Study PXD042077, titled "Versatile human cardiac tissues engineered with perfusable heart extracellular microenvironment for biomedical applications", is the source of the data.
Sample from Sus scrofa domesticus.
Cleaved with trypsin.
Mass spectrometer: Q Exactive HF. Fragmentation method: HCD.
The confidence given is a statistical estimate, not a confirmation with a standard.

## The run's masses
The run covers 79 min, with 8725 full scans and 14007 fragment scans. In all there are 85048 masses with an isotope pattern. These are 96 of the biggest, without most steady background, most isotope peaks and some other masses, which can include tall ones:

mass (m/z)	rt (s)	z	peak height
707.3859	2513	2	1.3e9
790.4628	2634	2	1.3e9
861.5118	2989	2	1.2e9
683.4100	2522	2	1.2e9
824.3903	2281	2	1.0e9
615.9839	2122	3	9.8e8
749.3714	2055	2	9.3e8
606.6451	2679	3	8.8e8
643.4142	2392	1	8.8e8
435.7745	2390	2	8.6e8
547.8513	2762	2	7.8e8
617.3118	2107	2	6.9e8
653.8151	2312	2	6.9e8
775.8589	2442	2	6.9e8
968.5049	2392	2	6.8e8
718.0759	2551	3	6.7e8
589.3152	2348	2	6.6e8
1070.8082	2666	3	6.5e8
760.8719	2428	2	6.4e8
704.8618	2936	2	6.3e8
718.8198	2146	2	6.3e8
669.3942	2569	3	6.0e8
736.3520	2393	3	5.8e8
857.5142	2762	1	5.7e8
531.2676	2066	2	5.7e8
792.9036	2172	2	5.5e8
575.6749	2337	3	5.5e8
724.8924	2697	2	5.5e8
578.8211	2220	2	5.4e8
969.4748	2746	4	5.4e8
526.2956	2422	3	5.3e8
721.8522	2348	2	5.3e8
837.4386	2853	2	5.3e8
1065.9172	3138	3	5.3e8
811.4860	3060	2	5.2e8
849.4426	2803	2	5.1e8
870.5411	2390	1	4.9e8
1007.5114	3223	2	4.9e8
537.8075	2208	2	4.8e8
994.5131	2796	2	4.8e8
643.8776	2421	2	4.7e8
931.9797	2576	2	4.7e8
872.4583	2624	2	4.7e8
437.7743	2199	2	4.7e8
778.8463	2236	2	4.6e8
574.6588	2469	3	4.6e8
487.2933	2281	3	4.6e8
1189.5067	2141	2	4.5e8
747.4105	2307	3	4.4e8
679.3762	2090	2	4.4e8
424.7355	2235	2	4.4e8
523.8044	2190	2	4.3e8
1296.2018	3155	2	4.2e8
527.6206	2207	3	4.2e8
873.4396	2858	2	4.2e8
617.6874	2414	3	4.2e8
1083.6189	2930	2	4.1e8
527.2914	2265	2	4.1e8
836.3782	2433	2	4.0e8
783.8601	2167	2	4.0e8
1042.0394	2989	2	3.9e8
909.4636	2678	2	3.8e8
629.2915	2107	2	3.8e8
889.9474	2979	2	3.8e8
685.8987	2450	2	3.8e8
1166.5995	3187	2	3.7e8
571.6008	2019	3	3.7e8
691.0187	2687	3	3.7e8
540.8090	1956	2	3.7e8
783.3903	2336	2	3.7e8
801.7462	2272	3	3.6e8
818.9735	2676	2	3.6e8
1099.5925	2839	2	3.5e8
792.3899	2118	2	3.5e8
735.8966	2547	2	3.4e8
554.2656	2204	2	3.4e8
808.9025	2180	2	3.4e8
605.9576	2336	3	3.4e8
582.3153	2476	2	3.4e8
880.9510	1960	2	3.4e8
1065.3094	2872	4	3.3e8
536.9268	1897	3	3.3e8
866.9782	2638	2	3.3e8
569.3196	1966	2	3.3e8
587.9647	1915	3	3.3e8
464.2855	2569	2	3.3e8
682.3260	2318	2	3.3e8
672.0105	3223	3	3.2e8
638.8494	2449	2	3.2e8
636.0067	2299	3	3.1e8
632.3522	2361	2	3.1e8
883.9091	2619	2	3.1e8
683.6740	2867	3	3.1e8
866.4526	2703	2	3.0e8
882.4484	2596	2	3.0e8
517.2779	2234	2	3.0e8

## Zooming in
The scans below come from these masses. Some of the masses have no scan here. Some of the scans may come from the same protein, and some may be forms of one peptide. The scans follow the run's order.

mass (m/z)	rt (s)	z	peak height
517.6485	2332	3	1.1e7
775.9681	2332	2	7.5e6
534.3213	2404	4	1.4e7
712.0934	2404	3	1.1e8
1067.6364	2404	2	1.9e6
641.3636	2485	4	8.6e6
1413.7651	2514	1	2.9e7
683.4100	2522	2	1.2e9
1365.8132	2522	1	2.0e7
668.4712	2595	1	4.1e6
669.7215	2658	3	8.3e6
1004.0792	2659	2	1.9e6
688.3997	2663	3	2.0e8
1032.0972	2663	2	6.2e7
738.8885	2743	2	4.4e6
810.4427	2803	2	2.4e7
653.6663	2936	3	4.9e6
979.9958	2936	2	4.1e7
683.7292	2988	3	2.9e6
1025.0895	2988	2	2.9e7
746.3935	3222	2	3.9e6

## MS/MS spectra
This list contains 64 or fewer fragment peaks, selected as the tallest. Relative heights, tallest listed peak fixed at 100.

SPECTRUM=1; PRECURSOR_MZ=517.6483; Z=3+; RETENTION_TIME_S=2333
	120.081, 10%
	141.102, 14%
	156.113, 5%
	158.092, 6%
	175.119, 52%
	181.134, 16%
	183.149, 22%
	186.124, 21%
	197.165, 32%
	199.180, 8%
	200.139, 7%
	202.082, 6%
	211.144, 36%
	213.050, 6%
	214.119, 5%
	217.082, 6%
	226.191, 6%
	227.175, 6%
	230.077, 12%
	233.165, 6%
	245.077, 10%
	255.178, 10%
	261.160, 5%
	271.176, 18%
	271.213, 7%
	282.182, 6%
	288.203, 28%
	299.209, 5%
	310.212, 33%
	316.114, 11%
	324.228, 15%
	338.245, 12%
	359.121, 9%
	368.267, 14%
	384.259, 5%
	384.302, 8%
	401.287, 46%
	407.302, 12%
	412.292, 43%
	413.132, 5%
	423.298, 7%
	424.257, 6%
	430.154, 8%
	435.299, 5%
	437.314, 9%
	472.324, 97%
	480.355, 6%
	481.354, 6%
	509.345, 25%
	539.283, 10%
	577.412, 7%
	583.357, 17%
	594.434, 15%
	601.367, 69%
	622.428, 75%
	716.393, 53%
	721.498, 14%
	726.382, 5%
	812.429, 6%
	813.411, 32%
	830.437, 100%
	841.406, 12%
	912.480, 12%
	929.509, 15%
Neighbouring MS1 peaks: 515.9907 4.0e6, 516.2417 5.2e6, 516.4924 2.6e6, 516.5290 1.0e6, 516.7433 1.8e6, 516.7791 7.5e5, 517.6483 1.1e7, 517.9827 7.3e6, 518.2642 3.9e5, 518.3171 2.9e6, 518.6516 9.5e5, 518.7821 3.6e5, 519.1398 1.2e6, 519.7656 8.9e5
Likeliest peptide: [+57.0215]-KLLPLVNDEALIR 0.90
Source protein: Alpha-1,4 glucan phosphorylase (A0A4X1V5I1)
Matched peaks: {"y7": 830.437, "y4": 472.324, "b5": 622.428, "y5": 601.367, "y6": 716.393, "y1": 175.119, "y3": 401.287, "b3": 412.292, "internal LP": 211.144, "internal PLV": 310.212, "y7-NH3": 813.411, "y2": 288.203, "b4": 509.345, "internal LP-CO": 183.149, "b1": 186.124, "y2-NH3": 271.176, "y5-H2O": 583.357, "internal LLP": 324.228, "a5": 594.434, "y8": 929.509, "b2-H2O++": 141.102, "b6": 721.498, "y8-NH3": 912.480, "internal ND": 230.077, "internal DEA": 316.114, "b4++": 255.178, "internal DE": 245.077, "internal PLVND": 539.283, "internal NDE": 359.121, "internal LLPL": 437.314, "internal LL-CO": 199.180, "internal NDEA": 430.154, "a2": 271.213, "internal LPLV": 423.298, "internal LL": 227.175, "internal ND-CO": 202.082, "internal PLVN": 424.257, "internal DE-CO": 217.082, "y1-NH3": 158.092, "y7-H2O": 812.429, "b2-NH3": 282.182, "internal VN": 214.119, "y3-NH3": 384.259, "b2": 299.209}

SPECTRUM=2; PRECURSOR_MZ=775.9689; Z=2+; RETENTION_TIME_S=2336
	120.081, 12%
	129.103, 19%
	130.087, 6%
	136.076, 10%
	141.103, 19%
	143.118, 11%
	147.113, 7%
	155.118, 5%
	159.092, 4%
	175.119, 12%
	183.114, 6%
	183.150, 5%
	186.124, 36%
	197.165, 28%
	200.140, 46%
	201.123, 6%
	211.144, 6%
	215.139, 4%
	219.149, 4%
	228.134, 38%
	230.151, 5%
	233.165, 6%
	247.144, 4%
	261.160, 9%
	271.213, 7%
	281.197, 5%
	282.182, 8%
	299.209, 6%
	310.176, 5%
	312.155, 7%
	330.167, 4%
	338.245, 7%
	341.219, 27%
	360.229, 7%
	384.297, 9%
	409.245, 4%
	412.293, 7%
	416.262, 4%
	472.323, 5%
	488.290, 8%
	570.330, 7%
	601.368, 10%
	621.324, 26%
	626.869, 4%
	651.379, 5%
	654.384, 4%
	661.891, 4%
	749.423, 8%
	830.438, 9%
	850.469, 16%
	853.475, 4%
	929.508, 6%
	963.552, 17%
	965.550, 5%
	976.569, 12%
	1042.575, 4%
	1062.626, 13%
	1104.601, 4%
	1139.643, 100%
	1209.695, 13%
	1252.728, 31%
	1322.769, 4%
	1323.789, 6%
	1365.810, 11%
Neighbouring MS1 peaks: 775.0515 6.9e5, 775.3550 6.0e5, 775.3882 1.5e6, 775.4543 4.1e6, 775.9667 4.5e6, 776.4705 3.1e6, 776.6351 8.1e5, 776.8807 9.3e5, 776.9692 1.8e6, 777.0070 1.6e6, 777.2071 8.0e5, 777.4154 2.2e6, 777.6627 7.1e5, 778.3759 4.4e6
Same neutral mass as scan 1, at another charge and at about the same time. Recurring here: that scan's b1, b2, b3, y1, y4, y5, y7 and y8.
Likeliest peptide: [+57.0215]-KLLPLVNDEALIR 0.50 or K[+57.0215]LLPLVNDEALIR 0.40
Source protein: Alpha-1,4 glucan phosphorylase (A0A4X1V5I1)
Matched peaks for the first candidate: {"y10": 1139.643, "b1": 186.124, "y11": 1252.728, "y1": 175.119, "y12": 1365.810, "y5": 601.368, "a3": 384.297, "y7": 830.438, "b2-NH3": 282.182, "a2": 271.213, "y10++": 570.330, "b3": 412.293, "b2": 299.209, "y8": 929.508, "y4": 472.323, "b2-H2O": 281.197, "y11++": 626.869}

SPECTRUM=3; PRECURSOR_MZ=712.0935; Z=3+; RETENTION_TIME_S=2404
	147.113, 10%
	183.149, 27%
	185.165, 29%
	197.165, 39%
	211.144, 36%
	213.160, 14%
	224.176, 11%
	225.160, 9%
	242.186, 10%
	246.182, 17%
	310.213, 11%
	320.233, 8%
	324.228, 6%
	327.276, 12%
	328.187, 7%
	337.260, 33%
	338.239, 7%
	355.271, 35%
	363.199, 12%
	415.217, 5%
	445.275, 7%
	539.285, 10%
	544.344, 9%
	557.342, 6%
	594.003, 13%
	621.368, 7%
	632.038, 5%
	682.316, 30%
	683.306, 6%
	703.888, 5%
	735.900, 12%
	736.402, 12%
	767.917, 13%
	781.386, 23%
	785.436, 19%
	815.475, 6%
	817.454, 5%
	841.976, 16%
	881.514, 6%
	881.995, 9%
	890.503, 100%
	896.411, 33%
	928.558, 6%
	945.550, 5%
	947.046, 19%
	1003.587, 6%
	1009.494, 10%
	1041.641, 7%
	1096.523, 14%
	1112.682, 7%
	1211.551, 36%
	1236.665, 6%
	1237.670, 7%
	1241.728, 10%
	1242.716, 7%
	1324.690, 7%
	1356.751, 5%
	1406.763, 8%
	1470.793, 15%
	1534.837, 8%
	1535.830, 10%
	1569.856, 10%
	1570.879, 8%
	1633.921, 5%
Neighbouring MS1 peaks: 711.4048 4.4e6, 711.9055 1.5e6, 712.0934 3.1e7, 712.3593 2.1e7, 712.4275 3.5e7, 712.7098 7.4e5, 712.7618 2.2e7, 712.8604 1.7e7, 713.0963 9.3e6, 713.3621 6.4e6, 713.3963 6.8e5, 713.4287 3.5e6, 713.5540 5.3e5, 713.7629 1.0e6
Likeliest peptide: KLLPLVNDEALIRDVAQVK 0.99
Source protein: Alpha-1,4 glucan phosphorylase (A0A4X1V5I1)
Matched peaks: {"y16++": 890.503, "internal LP": 211.144, "b3": 355.271, "b3-H2O": 337.260, "internal LP-CO": 183.149, "y14++": 785.436, "y17++": 947.046, "y2": 246.182, "y15++": 841.976, "y13": 1470.793, "y16+++": 594.003, "a3": 327.276, "y13++ 13C": 736.402, "y13++": 735.900, "internal PLV": 310.213, "b2-H2O": 224.176, "y1": 147.113, "y14": 1569.856, "b2": 242.186, "internal PLVND": 539.285, "y11": 1241.728, "b2-NH3": 225.160, "y5": 544.344, "y16-NH3++": 881.995, "y10": 1112.682, "y11++": 621.368, "y4": 445.275, "y9": 1041.641, "y7": 815.475, "y18++": 1003.587, "b6-NH3++": 324.228, "y8": 928.558, "y12": 1356.751}
Probably co-isolated: LVDSLDVGFDTSR (2+, m/z 712.36): b2 213.160, b3 328.187, y3 363.199, b4 415.217, y6 682.316, y7 781.386, y8 896.411, y9 1009.494, y10 1096.523, y11 1211.551

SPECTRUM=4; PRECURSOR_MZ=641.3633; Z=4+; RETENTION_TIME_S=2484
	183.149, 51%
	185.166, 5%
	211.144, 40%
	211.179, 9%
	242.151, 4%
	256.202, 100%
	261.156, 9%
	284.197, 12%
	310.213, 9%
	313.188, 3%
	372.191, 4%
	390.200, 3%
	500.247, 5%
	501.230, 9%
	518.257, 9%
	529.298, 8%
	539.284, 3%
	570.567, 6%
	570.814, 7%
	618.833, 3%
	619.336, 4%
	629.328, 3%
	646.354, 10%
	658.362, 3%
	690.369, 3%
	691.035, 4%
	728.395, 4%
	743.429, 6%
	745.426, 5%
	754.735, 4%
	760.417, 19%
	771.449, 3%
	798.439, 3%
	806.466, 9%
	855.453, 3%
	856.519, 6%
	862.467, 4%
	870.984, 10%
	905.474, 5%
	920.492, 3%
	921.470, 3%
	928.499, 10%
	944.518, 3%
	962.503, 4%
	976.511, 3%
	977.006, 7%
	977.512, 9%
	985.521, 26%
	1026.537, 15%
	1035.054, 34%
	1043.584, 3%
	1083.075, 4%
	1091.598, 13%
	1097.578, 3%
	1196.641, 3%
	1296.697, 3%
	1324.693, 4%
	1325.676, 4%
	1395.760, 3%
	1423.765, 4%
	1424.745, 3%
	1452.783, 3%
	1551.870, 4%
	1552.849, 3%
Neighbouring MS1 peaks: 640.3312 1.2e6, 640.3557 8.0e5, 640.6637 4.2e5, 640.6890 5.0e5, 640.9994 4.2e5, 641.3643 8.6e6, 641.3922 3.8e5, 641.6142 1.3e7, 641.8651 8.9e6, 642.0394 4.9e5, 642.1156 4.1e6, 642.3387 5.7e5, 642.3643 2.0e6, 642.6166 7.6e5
Likeliest peptide: [+57.0215]-LLPLVNDEALIRDVAQVKQENK 0.70
Source protein: Alpha-1,4 glucan phosphorylase (A0A4X1V5I1), if the peptide is right
Matched peaks: {"a2": 256.202, "internal LP-CO": 183.149, "internal LP": 211.144, "y18++": 1035.054, "y17++": 985.521, "y18-NH3++": 1026.537, "y19++": 1091.598, "b2": 284.197, "y5": 646.354, "y15++": 870.984, "y16++": 928.499, "y2": 261.156, "y17-NH3++ 13C": 977.512, "y14++": 806.466, "internal PLV": 310.213, "y4": 518.257, "y4-NH3": 501.230, "y17-NH3++": 977.006, "y20++++ 13C": 570.814, "y20++++": 570.567, "y6": 745.426, "y4-H2O": 500.247, "y16+++": 619.336, "y6-NH3": 728.395, "y3-H2O": 372.191, "y19-NH3++": 1083.075, "y15-NH3++": 862.467, "y18+++": 690.369, "y3": 390.200, "y9": 1043.584, "y11-H2O": 1296.697, "y5-NH3": 629.328, "y8": 944.518, "internal PLVND": 539.284, "y17-H2O++": 976.511}

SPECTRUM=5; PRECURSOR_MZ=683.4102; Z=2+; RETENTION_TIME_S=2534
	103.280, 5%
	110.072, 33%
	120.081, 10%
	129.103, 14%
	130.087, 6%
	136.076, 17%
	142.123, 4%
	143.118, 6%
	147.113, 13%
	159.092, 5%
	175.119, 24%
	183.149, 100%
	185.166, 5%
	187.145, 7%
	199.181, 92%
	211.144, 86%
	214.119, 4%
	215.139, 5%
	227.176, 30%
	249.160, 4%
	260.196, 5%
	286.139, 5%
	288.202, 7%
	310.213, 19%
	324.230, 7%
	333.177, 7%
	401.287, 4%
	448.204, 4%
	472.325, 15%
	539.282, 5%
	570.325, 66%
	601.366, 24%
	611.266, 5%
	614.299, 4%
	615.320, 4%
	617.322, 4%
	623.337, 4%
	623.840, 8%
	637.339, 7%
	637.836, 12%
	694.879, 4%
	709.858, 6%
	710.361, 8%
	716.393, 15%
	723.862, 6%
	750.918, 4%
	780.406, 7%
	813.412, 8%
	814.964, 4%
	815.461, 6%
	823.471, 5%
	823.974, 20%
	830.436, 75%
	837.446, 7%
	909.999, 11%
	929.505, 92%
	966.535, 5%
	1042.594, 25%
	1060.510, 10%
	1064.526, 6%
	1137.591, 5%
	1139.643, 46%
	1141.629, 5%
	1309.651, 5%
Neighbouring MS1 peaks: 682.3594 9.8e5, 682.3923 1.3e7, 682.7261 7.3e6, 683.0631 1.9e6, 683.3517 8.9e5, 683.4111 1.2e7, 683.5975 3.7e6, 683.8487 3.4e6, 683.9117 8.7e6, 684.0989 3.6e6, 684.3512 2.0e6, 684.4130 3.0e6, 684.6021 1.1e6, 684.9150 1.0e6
Relative to scan 1, this peptide measures about 185.12 Da lighter. The peaks in common include scan 1's y1, y2, y3, y4, y5, y6, y7 and y8. Moved by the same mass: that scan's b3 to 227.176 (b2 here), b4 to 324.230 (b3 here).
Likeliest peptide: LLPLVNDEALIR 0.99
Source protein: Alpha-1,4 glucan phosphorylase (A0A4X1V5I1)
Matched peaks: {"internal LP-CO": 183.149, "a2": 199.181, "y8": 929.505, "internal LP": 211.144, "y7": 830.436, "y10++": 570.325, "y10": 1139.643, "b2": 227.176, "y9": 1042.594, "y1": 175.119, "y5": 601.366, "internal PLV": 310.213, "y6": 716.393, "y4": 472.325, "y7-NH3": 813.412, "y2": 288.202, "b3": 324.230, "internal PLVND": 539.282, "y3": 401.287, "internal VN": 214.119}

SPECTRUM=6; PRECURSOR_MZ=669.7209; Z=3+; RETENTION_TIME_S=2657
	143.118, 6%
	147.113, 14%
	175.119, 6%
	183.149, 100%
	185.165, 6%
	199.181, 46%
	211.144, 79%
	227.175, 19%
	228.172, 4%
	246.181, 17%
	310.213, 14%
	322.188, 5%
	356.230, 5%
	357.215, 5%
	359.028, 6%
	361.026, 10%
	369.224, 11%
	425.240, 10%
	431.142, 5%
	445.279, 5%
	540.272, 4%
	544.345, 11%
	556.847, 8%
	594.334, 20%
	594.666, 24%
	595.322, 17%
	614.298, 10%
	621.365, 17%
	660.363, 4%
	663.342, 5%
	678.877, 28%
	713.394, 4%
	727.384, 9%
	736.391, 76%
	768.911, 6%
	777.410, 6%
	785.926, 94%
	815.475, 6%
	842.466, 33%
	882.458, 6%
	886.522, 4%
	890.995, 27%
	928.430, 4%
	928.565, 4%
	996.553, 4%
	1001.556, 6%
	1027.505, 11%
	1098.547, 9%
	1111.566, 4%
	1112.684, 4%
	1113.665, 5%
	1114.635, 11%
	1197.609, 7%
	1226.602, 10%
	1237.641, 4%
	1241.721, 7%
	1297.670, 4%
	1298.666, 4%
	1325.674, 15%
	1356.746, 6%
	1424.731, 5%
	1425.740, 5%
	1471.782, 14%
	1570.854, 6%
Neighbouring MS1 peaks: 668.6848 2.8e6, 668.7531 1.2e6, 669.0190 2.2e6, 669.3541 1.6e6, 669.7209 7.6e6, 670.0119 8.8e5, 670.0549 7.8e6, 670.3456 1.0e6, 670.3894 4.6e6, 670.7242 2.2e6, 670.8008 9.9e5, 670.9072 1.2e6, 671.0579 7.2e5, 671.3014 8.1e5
Compared with scan 3, the neutral mass is about 127.12 Da lighter. Shared peaks include that scan's y4, y5, y7, y8, y10, y11, y11++ and y12.
Likeliest peptide: LLPLVN[+0.9840]DEALIRDVAQVK 0.99
Source protein: Alpha-1,4 glucan phosphorylase (A0A4X1V5I1)
Matched peaks: {"internal LP-CO": 183.149, "y14++": 785.926, "internal LP": 211.144, "y13++": 736.391, "a2": 199.181, "y15++": 842.466, "y12++": 678.877, "y16++": 890.995, "y16+++ 13C": 594.666, "y16+++": 594.334, "b2": 227.175, "y11++": 621.365, "y2": 246.181, "y1": 147.113, "internal PLV": 310.213, "y13": 1471.782, "y5": 544.345, "internal PLVN[+0.9840]": 425.240, "y13-H2O++": 727.384, "y10++": 556.847, "y11": 1241.721, "y7": 815.475, "y14-NH3++": 777.410, "y14": 1570.854, "y12": 1356.746, "y4": 445.279, "y3-NH3": 357.215, "y3-H2O": 356.230, "internal N[+0.9840]DEA": 431.142, "y8": 928.565, "y10": 1112.684, "y2-H2O": 228.172}

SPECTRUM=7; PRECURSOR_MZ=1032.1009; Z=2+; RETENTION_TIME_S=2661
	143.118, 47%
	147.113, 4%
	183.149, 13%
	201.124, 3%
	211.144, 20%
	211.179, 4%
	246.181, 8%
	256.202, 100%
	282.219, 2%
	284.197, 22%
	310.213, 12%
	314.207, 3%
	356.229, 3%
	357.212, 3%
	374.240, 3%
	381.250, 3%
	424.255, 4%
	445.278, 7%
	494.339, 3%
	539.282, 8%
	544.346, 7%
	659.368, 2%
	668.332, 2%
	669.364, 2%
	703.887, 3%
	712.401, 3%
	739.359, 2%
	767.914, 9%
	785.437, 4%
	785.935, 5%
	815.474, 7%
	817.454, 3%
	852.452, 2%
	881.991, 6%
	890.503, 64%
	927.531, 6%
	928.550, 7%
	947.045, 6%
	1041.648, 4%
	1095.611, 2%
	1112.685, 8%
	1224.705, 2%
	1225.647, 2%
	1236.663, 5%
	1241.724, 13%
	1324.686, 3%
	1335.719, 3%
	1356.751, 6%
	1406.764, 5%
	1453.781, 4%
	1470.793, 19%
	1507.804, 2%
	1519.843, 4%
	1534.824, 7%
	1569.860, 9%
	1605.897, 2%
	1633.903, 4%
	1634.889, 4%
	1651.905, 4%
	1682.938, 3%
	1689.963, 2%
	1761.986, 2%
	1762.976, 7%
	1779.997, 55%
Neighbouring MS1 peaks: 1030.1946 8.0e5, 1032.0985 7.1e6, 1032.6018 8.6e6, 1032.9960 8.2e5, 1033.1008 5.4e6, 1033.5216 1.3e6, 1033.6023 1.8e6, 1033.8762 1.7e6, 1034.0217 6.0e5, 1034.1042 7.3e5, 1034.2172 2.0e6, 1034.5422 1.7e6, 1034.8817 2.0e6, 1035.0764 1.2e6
Relative to scan 6, the neutral mass is about 56.05 Da heavier. Recurring here: that scan's y2, y4, y5, y7, y8, y10, y11 and y12.
Likeliest peptide: [+57.0215]-LLPLVNDEALIRDVAQVK 0.90
Source protein: Alpha-1,4 glucan phosphorylase (A0A4X1V5I1)
Matched peaks: {"a2": 256.202, "y16++": 890.503, "y16": 1779.997, "a1": 143.118, "b2": 284.197, "internal LP": 211.144, "y13": 1470.793, "y11": 1241.724, "internal LP-CO": 183.149, "internal PLV": 310.213, "y14": 1569.860, "y2": 246.181, "internal PLVND": 539.282, "y10": 1112.685, "y8": 928.550, "y7": 815.474, "y5": 544.346, "y16-NH3": 1762.976, "y4": 445.278, "y17++": 947.045, "y16-NH3++": 881.991, "y12": 1356.751, "y14++ 13C": 785.935, "b13": 1519.843, "internal PLVN": 424.255, "y9": 1041.648, "y1": 147.113, "y14++": 785.437, "y15": 1682.938, "y3-NH3": 357.212, "y3": 374.240, "b3": 381.250, "y3-H2O": 356.229, "b4": 494.339, "b15": 1689.963, "y16-H2O": 1761.986, "y6": 659.368, "y11-NH3": 1224.705}

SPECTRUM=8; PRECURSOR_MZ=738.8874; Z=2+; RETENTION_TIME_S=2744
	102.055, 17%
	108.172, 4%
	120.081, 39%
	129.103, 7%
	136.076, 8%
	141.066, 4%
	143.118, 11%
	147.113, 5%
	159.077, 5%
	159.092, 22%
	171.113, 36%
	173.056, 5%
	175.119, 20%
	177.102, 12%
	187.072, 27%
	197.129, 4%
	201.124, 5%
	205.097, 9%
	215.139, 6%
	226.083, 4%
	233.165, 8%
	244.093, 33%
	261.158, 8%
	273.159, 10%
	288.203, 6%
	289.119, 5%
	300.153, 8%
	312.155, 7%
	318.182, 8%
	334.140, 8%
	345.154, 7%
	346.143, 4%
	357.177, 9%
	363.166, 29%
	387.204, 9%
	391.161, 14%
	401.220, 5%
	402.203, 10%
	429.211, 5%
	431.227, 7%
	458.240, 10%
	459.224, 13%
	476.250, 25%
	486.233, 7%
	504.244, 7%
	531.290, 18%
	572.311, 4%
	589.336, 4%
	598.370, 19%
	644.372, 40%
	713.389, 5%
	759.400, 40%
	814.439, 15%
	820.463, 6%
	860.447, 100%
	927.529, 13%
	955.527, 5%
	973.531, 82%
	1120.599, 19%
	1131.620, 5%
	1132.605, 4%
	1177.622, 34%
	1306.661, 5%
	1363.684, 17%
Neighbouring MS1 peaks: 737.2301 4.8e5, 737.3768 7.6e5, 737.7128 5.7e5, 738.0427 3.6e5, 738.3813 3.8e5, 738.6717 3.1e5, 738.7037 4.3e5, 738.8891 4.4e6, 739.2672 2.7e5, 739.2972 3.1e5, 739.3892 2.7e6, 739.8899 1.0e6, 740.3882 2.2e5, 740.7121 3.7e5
Likeliest peptide: IGEGFLTDLS[+27.9949]QLR 0.85
Source protein: Alpha-1,4 glucan phosphorylase (A0A4X1V5I1)
Matched peaks: {"y7": 860.447, "y8": 973.531, "y6": 759.400, "y5": 644.372, "Imm-F": 120.081, "b2": 171.113, "y10": 1177.622, "internal S[+27.9949]Q": 244.093, "internal GE": 187.072, "a5": 476.250, "y1": 175.119, "y9": 1120.599, "y4": 531.290, "y12": 1363.684, "Imm-E": 102.055, "internal GEGF": 391.161, "internal GF-CO": 177.102, "a2": 143.118, "b4": 357.177, "internal GF": 205.097, "internal EGF": 334.140, "b3": 300.153, "internal GFL": 318.182, "internal FL-CO": 233.165, "internal FL": 261.158, "b5": 504.244, "b5-H2O": 486.233, "y2": 288.203, "internal LT": 215.139, "internal GE-CO": 159.077, "y8-H2O": 955.527, "y11": 1306.661, "internal LT-H2O": 197.129, "internal S[+27.9949]Q-H2O": 226.083}

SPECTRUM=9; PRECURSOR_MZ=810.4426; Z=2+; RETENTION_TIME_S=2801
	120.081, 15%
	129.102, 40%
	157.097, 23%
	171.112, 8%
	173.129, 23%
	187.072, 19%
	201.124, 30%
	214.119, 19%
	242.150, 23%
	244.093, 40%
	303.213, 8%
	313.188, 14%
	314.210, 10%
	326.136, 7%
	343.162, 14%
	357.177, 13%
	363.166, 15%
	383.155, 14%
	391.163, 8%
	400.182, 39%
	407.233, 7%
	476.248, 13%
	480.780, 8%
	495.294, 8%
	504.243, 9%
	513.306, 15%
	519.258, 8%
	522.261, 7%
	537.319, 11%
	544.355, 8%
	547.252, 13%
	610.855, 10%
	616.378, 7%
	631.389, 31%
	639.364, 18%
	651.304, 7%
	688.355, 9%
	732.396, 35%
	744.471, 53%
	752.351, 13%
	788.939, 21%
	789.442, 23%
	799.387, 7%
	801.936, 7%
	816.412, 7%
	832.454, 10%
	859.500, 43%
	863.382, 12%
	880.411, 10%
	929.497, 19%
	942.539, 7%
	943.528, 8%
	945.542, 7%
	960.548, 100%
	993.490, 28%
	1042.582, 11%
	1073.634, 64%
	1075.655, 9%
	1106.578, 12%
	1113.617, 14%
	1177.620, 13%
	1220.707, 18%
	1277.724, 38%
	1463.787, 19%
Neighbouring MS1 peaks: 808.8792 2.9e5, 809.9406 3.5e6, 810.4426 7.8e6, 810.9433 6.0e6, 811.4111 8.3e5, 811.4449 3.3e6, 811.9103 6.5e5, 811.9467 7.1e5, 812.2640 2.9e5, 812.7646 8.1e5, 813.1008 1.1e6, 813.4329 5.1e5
Likeliest peptide: [+43.0058]-IGEGFLTDLSQLRK 0.90
Source protein: Alpha-1,4 glucan phosphorylase (A0A4X1V5I1)
Matched peaks: {"y8": 960.548, "y9": 1073.634, "y6": 744.471, "y7": 859.500, "a1": 129.102, "internal GEG": 244.093, "b4": 400.182, "y11": 1277.724, "y13++": 732.396, "y5": 631.389, "internal LS": 201.124, "internal LS-CO": 173.129, "b1": 157.097, "internal QL": 242.150, "y13": 1463.787, "b2": 214.119, "internal GE": 187.072, "y10": 1220.707, "y11++": 639.364, "Imm-F": 120.081, "b3": 343.162, "b5": 547.252, "y9++": 537.319, "y10++": 610.855, "y8-NH3": 943.528, "y2": 303.213, "y8++": 480.780, "y4": 544.355, "a5": 519.258, "internal GEGF": 391.163, "parent-NH3++": 801.936, "y8-H2O": 942.539}

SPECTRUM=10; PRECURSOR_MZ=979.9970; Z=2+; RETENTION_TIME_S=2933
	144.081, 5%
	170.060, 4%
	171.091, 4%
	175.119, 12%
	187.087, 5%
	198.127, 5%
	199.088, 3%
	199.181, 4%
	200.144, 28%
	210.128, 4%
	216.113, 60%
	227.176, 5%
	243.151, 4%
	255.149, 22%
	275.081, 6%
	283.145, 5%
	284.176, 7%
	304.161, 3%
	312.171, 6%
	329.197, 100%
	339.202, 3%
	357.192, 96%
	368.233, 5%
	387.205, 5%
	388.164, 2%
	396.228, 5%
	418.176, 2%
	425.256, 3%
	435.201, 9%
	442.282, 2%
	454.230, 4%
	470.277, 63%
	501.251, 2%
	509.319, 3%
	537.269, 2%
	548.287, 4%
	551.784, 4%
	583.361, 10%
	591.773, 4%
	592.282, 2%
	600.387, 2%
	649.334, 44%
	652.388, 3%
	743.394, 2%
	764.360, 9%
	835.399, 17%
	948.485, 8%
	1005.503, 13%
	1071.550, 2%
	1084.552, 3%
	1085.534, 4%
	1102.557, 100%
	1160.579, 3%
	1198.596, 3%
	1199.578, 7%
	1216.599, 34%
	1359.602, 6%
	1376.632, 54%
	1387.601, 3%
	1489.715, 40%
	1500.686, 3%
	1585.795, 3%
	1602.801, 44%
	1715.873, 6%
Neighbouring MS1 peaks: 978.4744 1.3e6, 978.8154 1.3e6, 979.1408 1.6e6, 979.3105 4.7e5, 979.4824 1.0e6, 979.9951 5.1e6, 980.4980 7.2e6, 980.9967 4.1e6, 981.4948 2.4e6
Likeliest peptide: [+57.0215]-WLLLC[+57.0215]NPGLADTIMER 0.85
Source protein: Alpha-1,4 glucan phosphorylase (A0A4X1V5I1)
Matched peaks: {"y10": 1102.557, "a2": 329.197, "b2": 357.192, "b3": 470.277, "a1": 216.113, "y12": 1376.632, "y5": 649.334, "y14": 1602.801, "y13": 1489.715, "y11": 1216.599, "y7": 835.399, "y9": 1005.503, "y1": 175.119, "b4": 583.361, "y6": 764.360, "y3": 435.201, "y8": 948.485, "y11-NH3": 1199.578, "internal C[+57.0215]N": 275.081, "y12-NH3": 1359.602, "y15": 1715.873, "internal LL": 227.176, "internal LLC[+57.0215]": 387.205, "internal PGLAD": 454.230, "y10-NH3": 1085.534, "y10++": 551.784, "y4": 548.287, "internal LL-CO": 199.181, "internal PGLA": 339.202, "y10-H2O": 1084.552, "y2": 304.161, "y11-H2O": 1198.596, "internal LC[+57.0215]N": 388.164, "a3": 442.282, "internal LLC[+57.0215]N": 501.251, "y3-NH3": 418.176, "b5": 743.394}

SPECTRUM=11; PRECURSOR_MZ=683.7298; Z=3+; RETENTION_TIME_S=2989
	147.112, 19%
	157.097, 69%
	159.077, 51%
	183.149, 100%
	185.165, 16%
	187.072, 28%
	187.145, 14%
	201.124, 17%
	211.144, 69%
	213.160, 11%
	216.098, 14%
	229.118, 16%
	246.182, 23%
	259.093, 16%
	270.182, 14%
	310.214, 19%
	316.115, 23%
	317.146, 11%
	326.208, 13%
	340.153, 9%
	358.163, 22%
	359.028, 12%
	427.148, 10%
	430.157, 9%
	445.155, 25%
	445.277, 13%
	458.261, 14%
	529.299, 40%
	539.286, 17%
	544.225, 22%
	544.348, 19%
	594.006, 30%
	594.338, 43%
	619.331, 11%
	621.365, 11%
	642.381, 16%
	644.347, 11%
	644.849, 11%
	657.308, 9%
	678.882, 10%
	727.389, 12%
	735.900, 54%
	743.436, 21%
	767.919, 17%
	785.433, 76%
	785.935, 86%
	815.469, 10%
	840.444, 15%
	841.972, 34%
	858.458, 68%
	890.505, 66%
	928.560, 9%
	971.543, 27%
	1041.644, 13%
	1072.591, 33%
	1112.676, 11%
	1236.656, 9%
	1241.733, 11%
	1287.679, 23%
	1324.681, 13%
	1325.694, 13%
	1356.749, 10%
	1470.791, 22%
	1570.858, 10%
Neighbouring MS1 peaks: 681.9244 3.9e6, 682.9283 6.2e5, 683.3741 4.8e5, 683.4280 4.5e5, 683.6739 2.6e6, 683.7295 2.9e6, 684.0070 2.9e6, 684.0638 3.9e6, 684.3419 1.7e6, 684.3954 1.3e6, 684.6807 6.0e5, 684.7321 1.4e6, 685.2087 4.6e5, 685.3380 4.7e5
Compared with scan 7, the neutral mass is about 14.02 Da lighter. Shared peaks include that scan's y8, y9, y10, y11, y12, y13, y14++ and y16++. Shifted by that mass: that scan's b2 to 270.182.
Likeliest peptide: [+43.0058]-LLPLVNDEALIRDVAQVK 0.85
Source protein: Alpha-1,4 glucan phosphorylase (A0A4X1V5I1)
Matched peaks: {"y14++ 13C": 785.935, "y14++": 785.433, "b1": 157.097, "y16++": 890.505, "y13++": 735.900, "y16+++ 13C": 594.338, "y15++": 841.972, "y16+++": 594.006, "y2": 246.182, "internal DEA": 316.115, "y13": 1470.791, "internal PLV": 310.214, "y1": 147.112, "y5": 544.348, "internal PLVND": 539.286, "b2": 270.182, "y9": 1041.644, "y4": 445.277, "y13-NH3++": 727.389, "y11++": 621.365, "y10": 1112.676, "y11": 1241.733, "y12++": 678.882, "y12": 1356.749, "y7": 815.469, "y8": 928.560, "internal NDEA": 430.157}

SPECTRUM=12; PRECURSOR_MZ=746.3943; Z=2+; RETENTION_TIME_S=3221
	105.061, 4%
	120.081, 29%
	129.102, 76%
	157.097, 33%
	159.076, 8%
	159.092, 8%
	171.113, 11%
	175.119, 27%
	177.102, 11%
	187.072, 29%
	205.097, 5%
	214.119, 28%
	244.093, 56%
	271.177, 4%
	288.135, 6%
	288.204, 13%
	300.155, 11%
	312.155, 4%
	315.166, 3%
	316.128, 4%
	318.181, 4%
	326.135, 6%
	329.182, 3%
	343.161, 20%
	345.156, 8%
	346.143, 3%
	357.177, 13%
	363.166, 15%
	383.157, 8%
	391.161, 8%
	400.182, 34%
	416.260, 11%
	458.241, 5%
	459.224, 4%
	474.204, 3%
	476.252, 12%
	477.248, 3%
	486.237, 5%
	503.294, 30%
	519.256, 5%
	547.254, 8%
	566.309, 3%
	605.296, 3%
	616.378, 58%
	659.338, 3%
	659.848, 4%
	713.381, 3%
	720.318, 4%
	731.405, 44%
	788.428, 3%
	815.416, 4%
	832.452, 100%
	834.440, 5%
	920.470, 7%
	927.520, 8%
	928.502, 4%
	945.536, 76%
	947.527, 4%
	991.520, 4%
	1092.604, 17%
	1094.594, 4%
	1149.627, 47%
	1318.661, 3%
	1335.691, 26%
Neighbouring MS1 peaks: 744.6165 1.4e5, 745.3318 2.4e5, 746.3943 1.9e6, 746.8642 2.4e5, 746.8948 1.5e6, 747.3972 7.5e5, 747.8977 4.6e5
Against scan 9, the neutral mass is about 128.10 Da lighter. Shared peaks include that scan's b1, b2, b3, b4 and b5. Shifted by that mass: scan 9's y2 to 175.119 (y1 here), y4 to 416.260 (y3 here), y5 to 503.294 (y4 here), y6 to 616.378 (y5 here), y7 to 731.405 (y6 here).
Likeliest peptide: [+43.0058]-IGEGFLTDLSQLR 0.85
Source protein: Alpha-1,4 glucan phosphorylase (A0A4X1V5I1)
Matched peaks: {"y7": 832.452, "a1": 129.102, "y8": 945.536, "y5": 616.378, "internal GEG": 244.093, "y10": 1149.627, "y6": 731.405, "b4": 400.182, "b1": 157.097, "y4": 503.294, "Imm-F": 120.081, "internal GE": 187.072, "b2": 214.119, "y1": 175.119, "y12": 1335.691, "b3": 343.161, "y9": 1092.604, "y2": 288.204, "y3": 416.260, "internal GF-CO": 177.102, "b5": 547.254, "y8-H2O": 927.520, "internal GEGF": 391.161, "internal GE-CO": 159.076, "a5": 519.256, "internal GF": 205.097, "y2-NH3": 271.177, "y8-NH3": 928.502, "internal GFL": 318.181, "y10-H2O++": 566.309, "a3": 315.166, "y12-NH3": 1318.661, "y12-H2O++": 659.338, "internal LSQ": 329.182}

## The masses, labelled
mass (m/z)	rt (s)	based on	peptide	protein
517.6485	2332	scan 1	[+57.0215]-KLLPLVNDEALIR	Alpha-1,4 glucan phosphorylase (A0A4X1V5I1)
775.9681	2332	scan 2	[+57.0215]-KLLPLVNDEALIR (site uncertain)	Alpha-1,4 glucan phosphorylase (A0A4X1V5I1)
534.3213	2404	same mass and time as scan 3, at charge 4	KLLPLVNDEALIRDVAQVK	Alpha-1,4 glucan phosphorylase (A0A4X1V5I1)
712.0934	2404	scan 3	KLLPLVNDEALIRDVAQVK	Alpha-1,4 glucan phosphorylase (A0A4X1V5I1)
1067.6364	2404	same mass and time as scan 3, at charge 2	KLLPLVNDEALIRDVAQVK	Alpha-1,4 glucan phosphorylase (A0A4X1V5I1)
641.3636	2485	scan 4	[+57.0215]-LLPLVNDEALIRDVAQVKQENK (uncertain)	Alpha-1,4 glucan phosphorylase (A0A4X1V5I1), if the peptide is right
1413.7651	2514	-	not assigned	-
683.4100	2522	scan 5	LLPLVNDEALIR	Alpha-1,4 glucan phosphorylase (A0A4X1V5I1)
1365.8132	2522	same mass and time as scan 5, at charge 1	LLPLVNDEALIR	Alpha-1,4 glucan phosphorylase (A0A4X1V5I1)
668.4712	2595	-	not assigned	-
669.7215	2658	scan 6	LLPLVN[+0.9840]DEALIRDVAQVK	Alpha-1,4 glucan phosphorylase (A0A4X1V5I1)
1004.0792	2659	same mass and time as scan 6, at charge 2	LLPLVN[+0.9840]DEALIRDVAQVK	Alpha-1,4 glucan phosphorylase (A0A4X1V5I1)
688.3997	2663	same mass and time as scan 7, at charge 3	[+57.0215]-LLPLVNDEALIRDVAQVK	Alpha-1,4 glucan phosphorylase (A0A4X1V5I1)
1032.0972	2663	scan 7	[+57.0215]-LLPLVNDEALIRDVAQVK	Alpha-1,4 glucan phosphorylase (A0A4X1V5I1)
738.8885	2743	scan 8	IGEGFLTDLS[+27.9949]QLR	Alpha-1,4 glucan phosphorylase (A0A4X1V5I1)
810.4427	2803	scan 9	[+43.0058]-IGEGFLTDLSQLRK	Alpha-1,4 glucan phosphorylase (A0A4X1V5I1)
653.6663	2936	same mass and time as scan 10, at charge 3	[+57.0215]-WLLLC[+57.0215]NPGLADTIMER	Alpha-1,4 glucan phosphorylase (A0A4X1V5I1)
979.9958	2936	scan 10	[+57.0215]-WLLLC[+57.0215]NPGLADTIMER	Alpha-1,4 glucan phosphorylase (A0A4X1V5I1)
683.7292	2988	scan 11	[+43.0058]-LLPLVNDEALIRDVAQVK	Alpha-1,4 glucan phosphorylase (A0A4X1V5I1)
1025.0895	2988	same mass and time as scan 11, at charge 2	[+43.0058]-LLPLVNDEALIRDVAQVK	Alpha-1,4 glucan phosphorylase (A0A4X1V5I1)
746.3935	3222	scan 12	[+43.0058]-IGEGFLTDLSQLR	Alpha-1,4 glucan phosphorylase (A0A4X1V5I1)

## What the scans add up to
- Scans 1, 2, 3, 5, 6, 7, 8, 9, 10, 11 and 12: 7 peptides of Alpha-1,4 glucan phosphorylase (A0A4X1V5I1). These scans cover residues 492-539 of its 843 residues. Scan 4 may belong here too.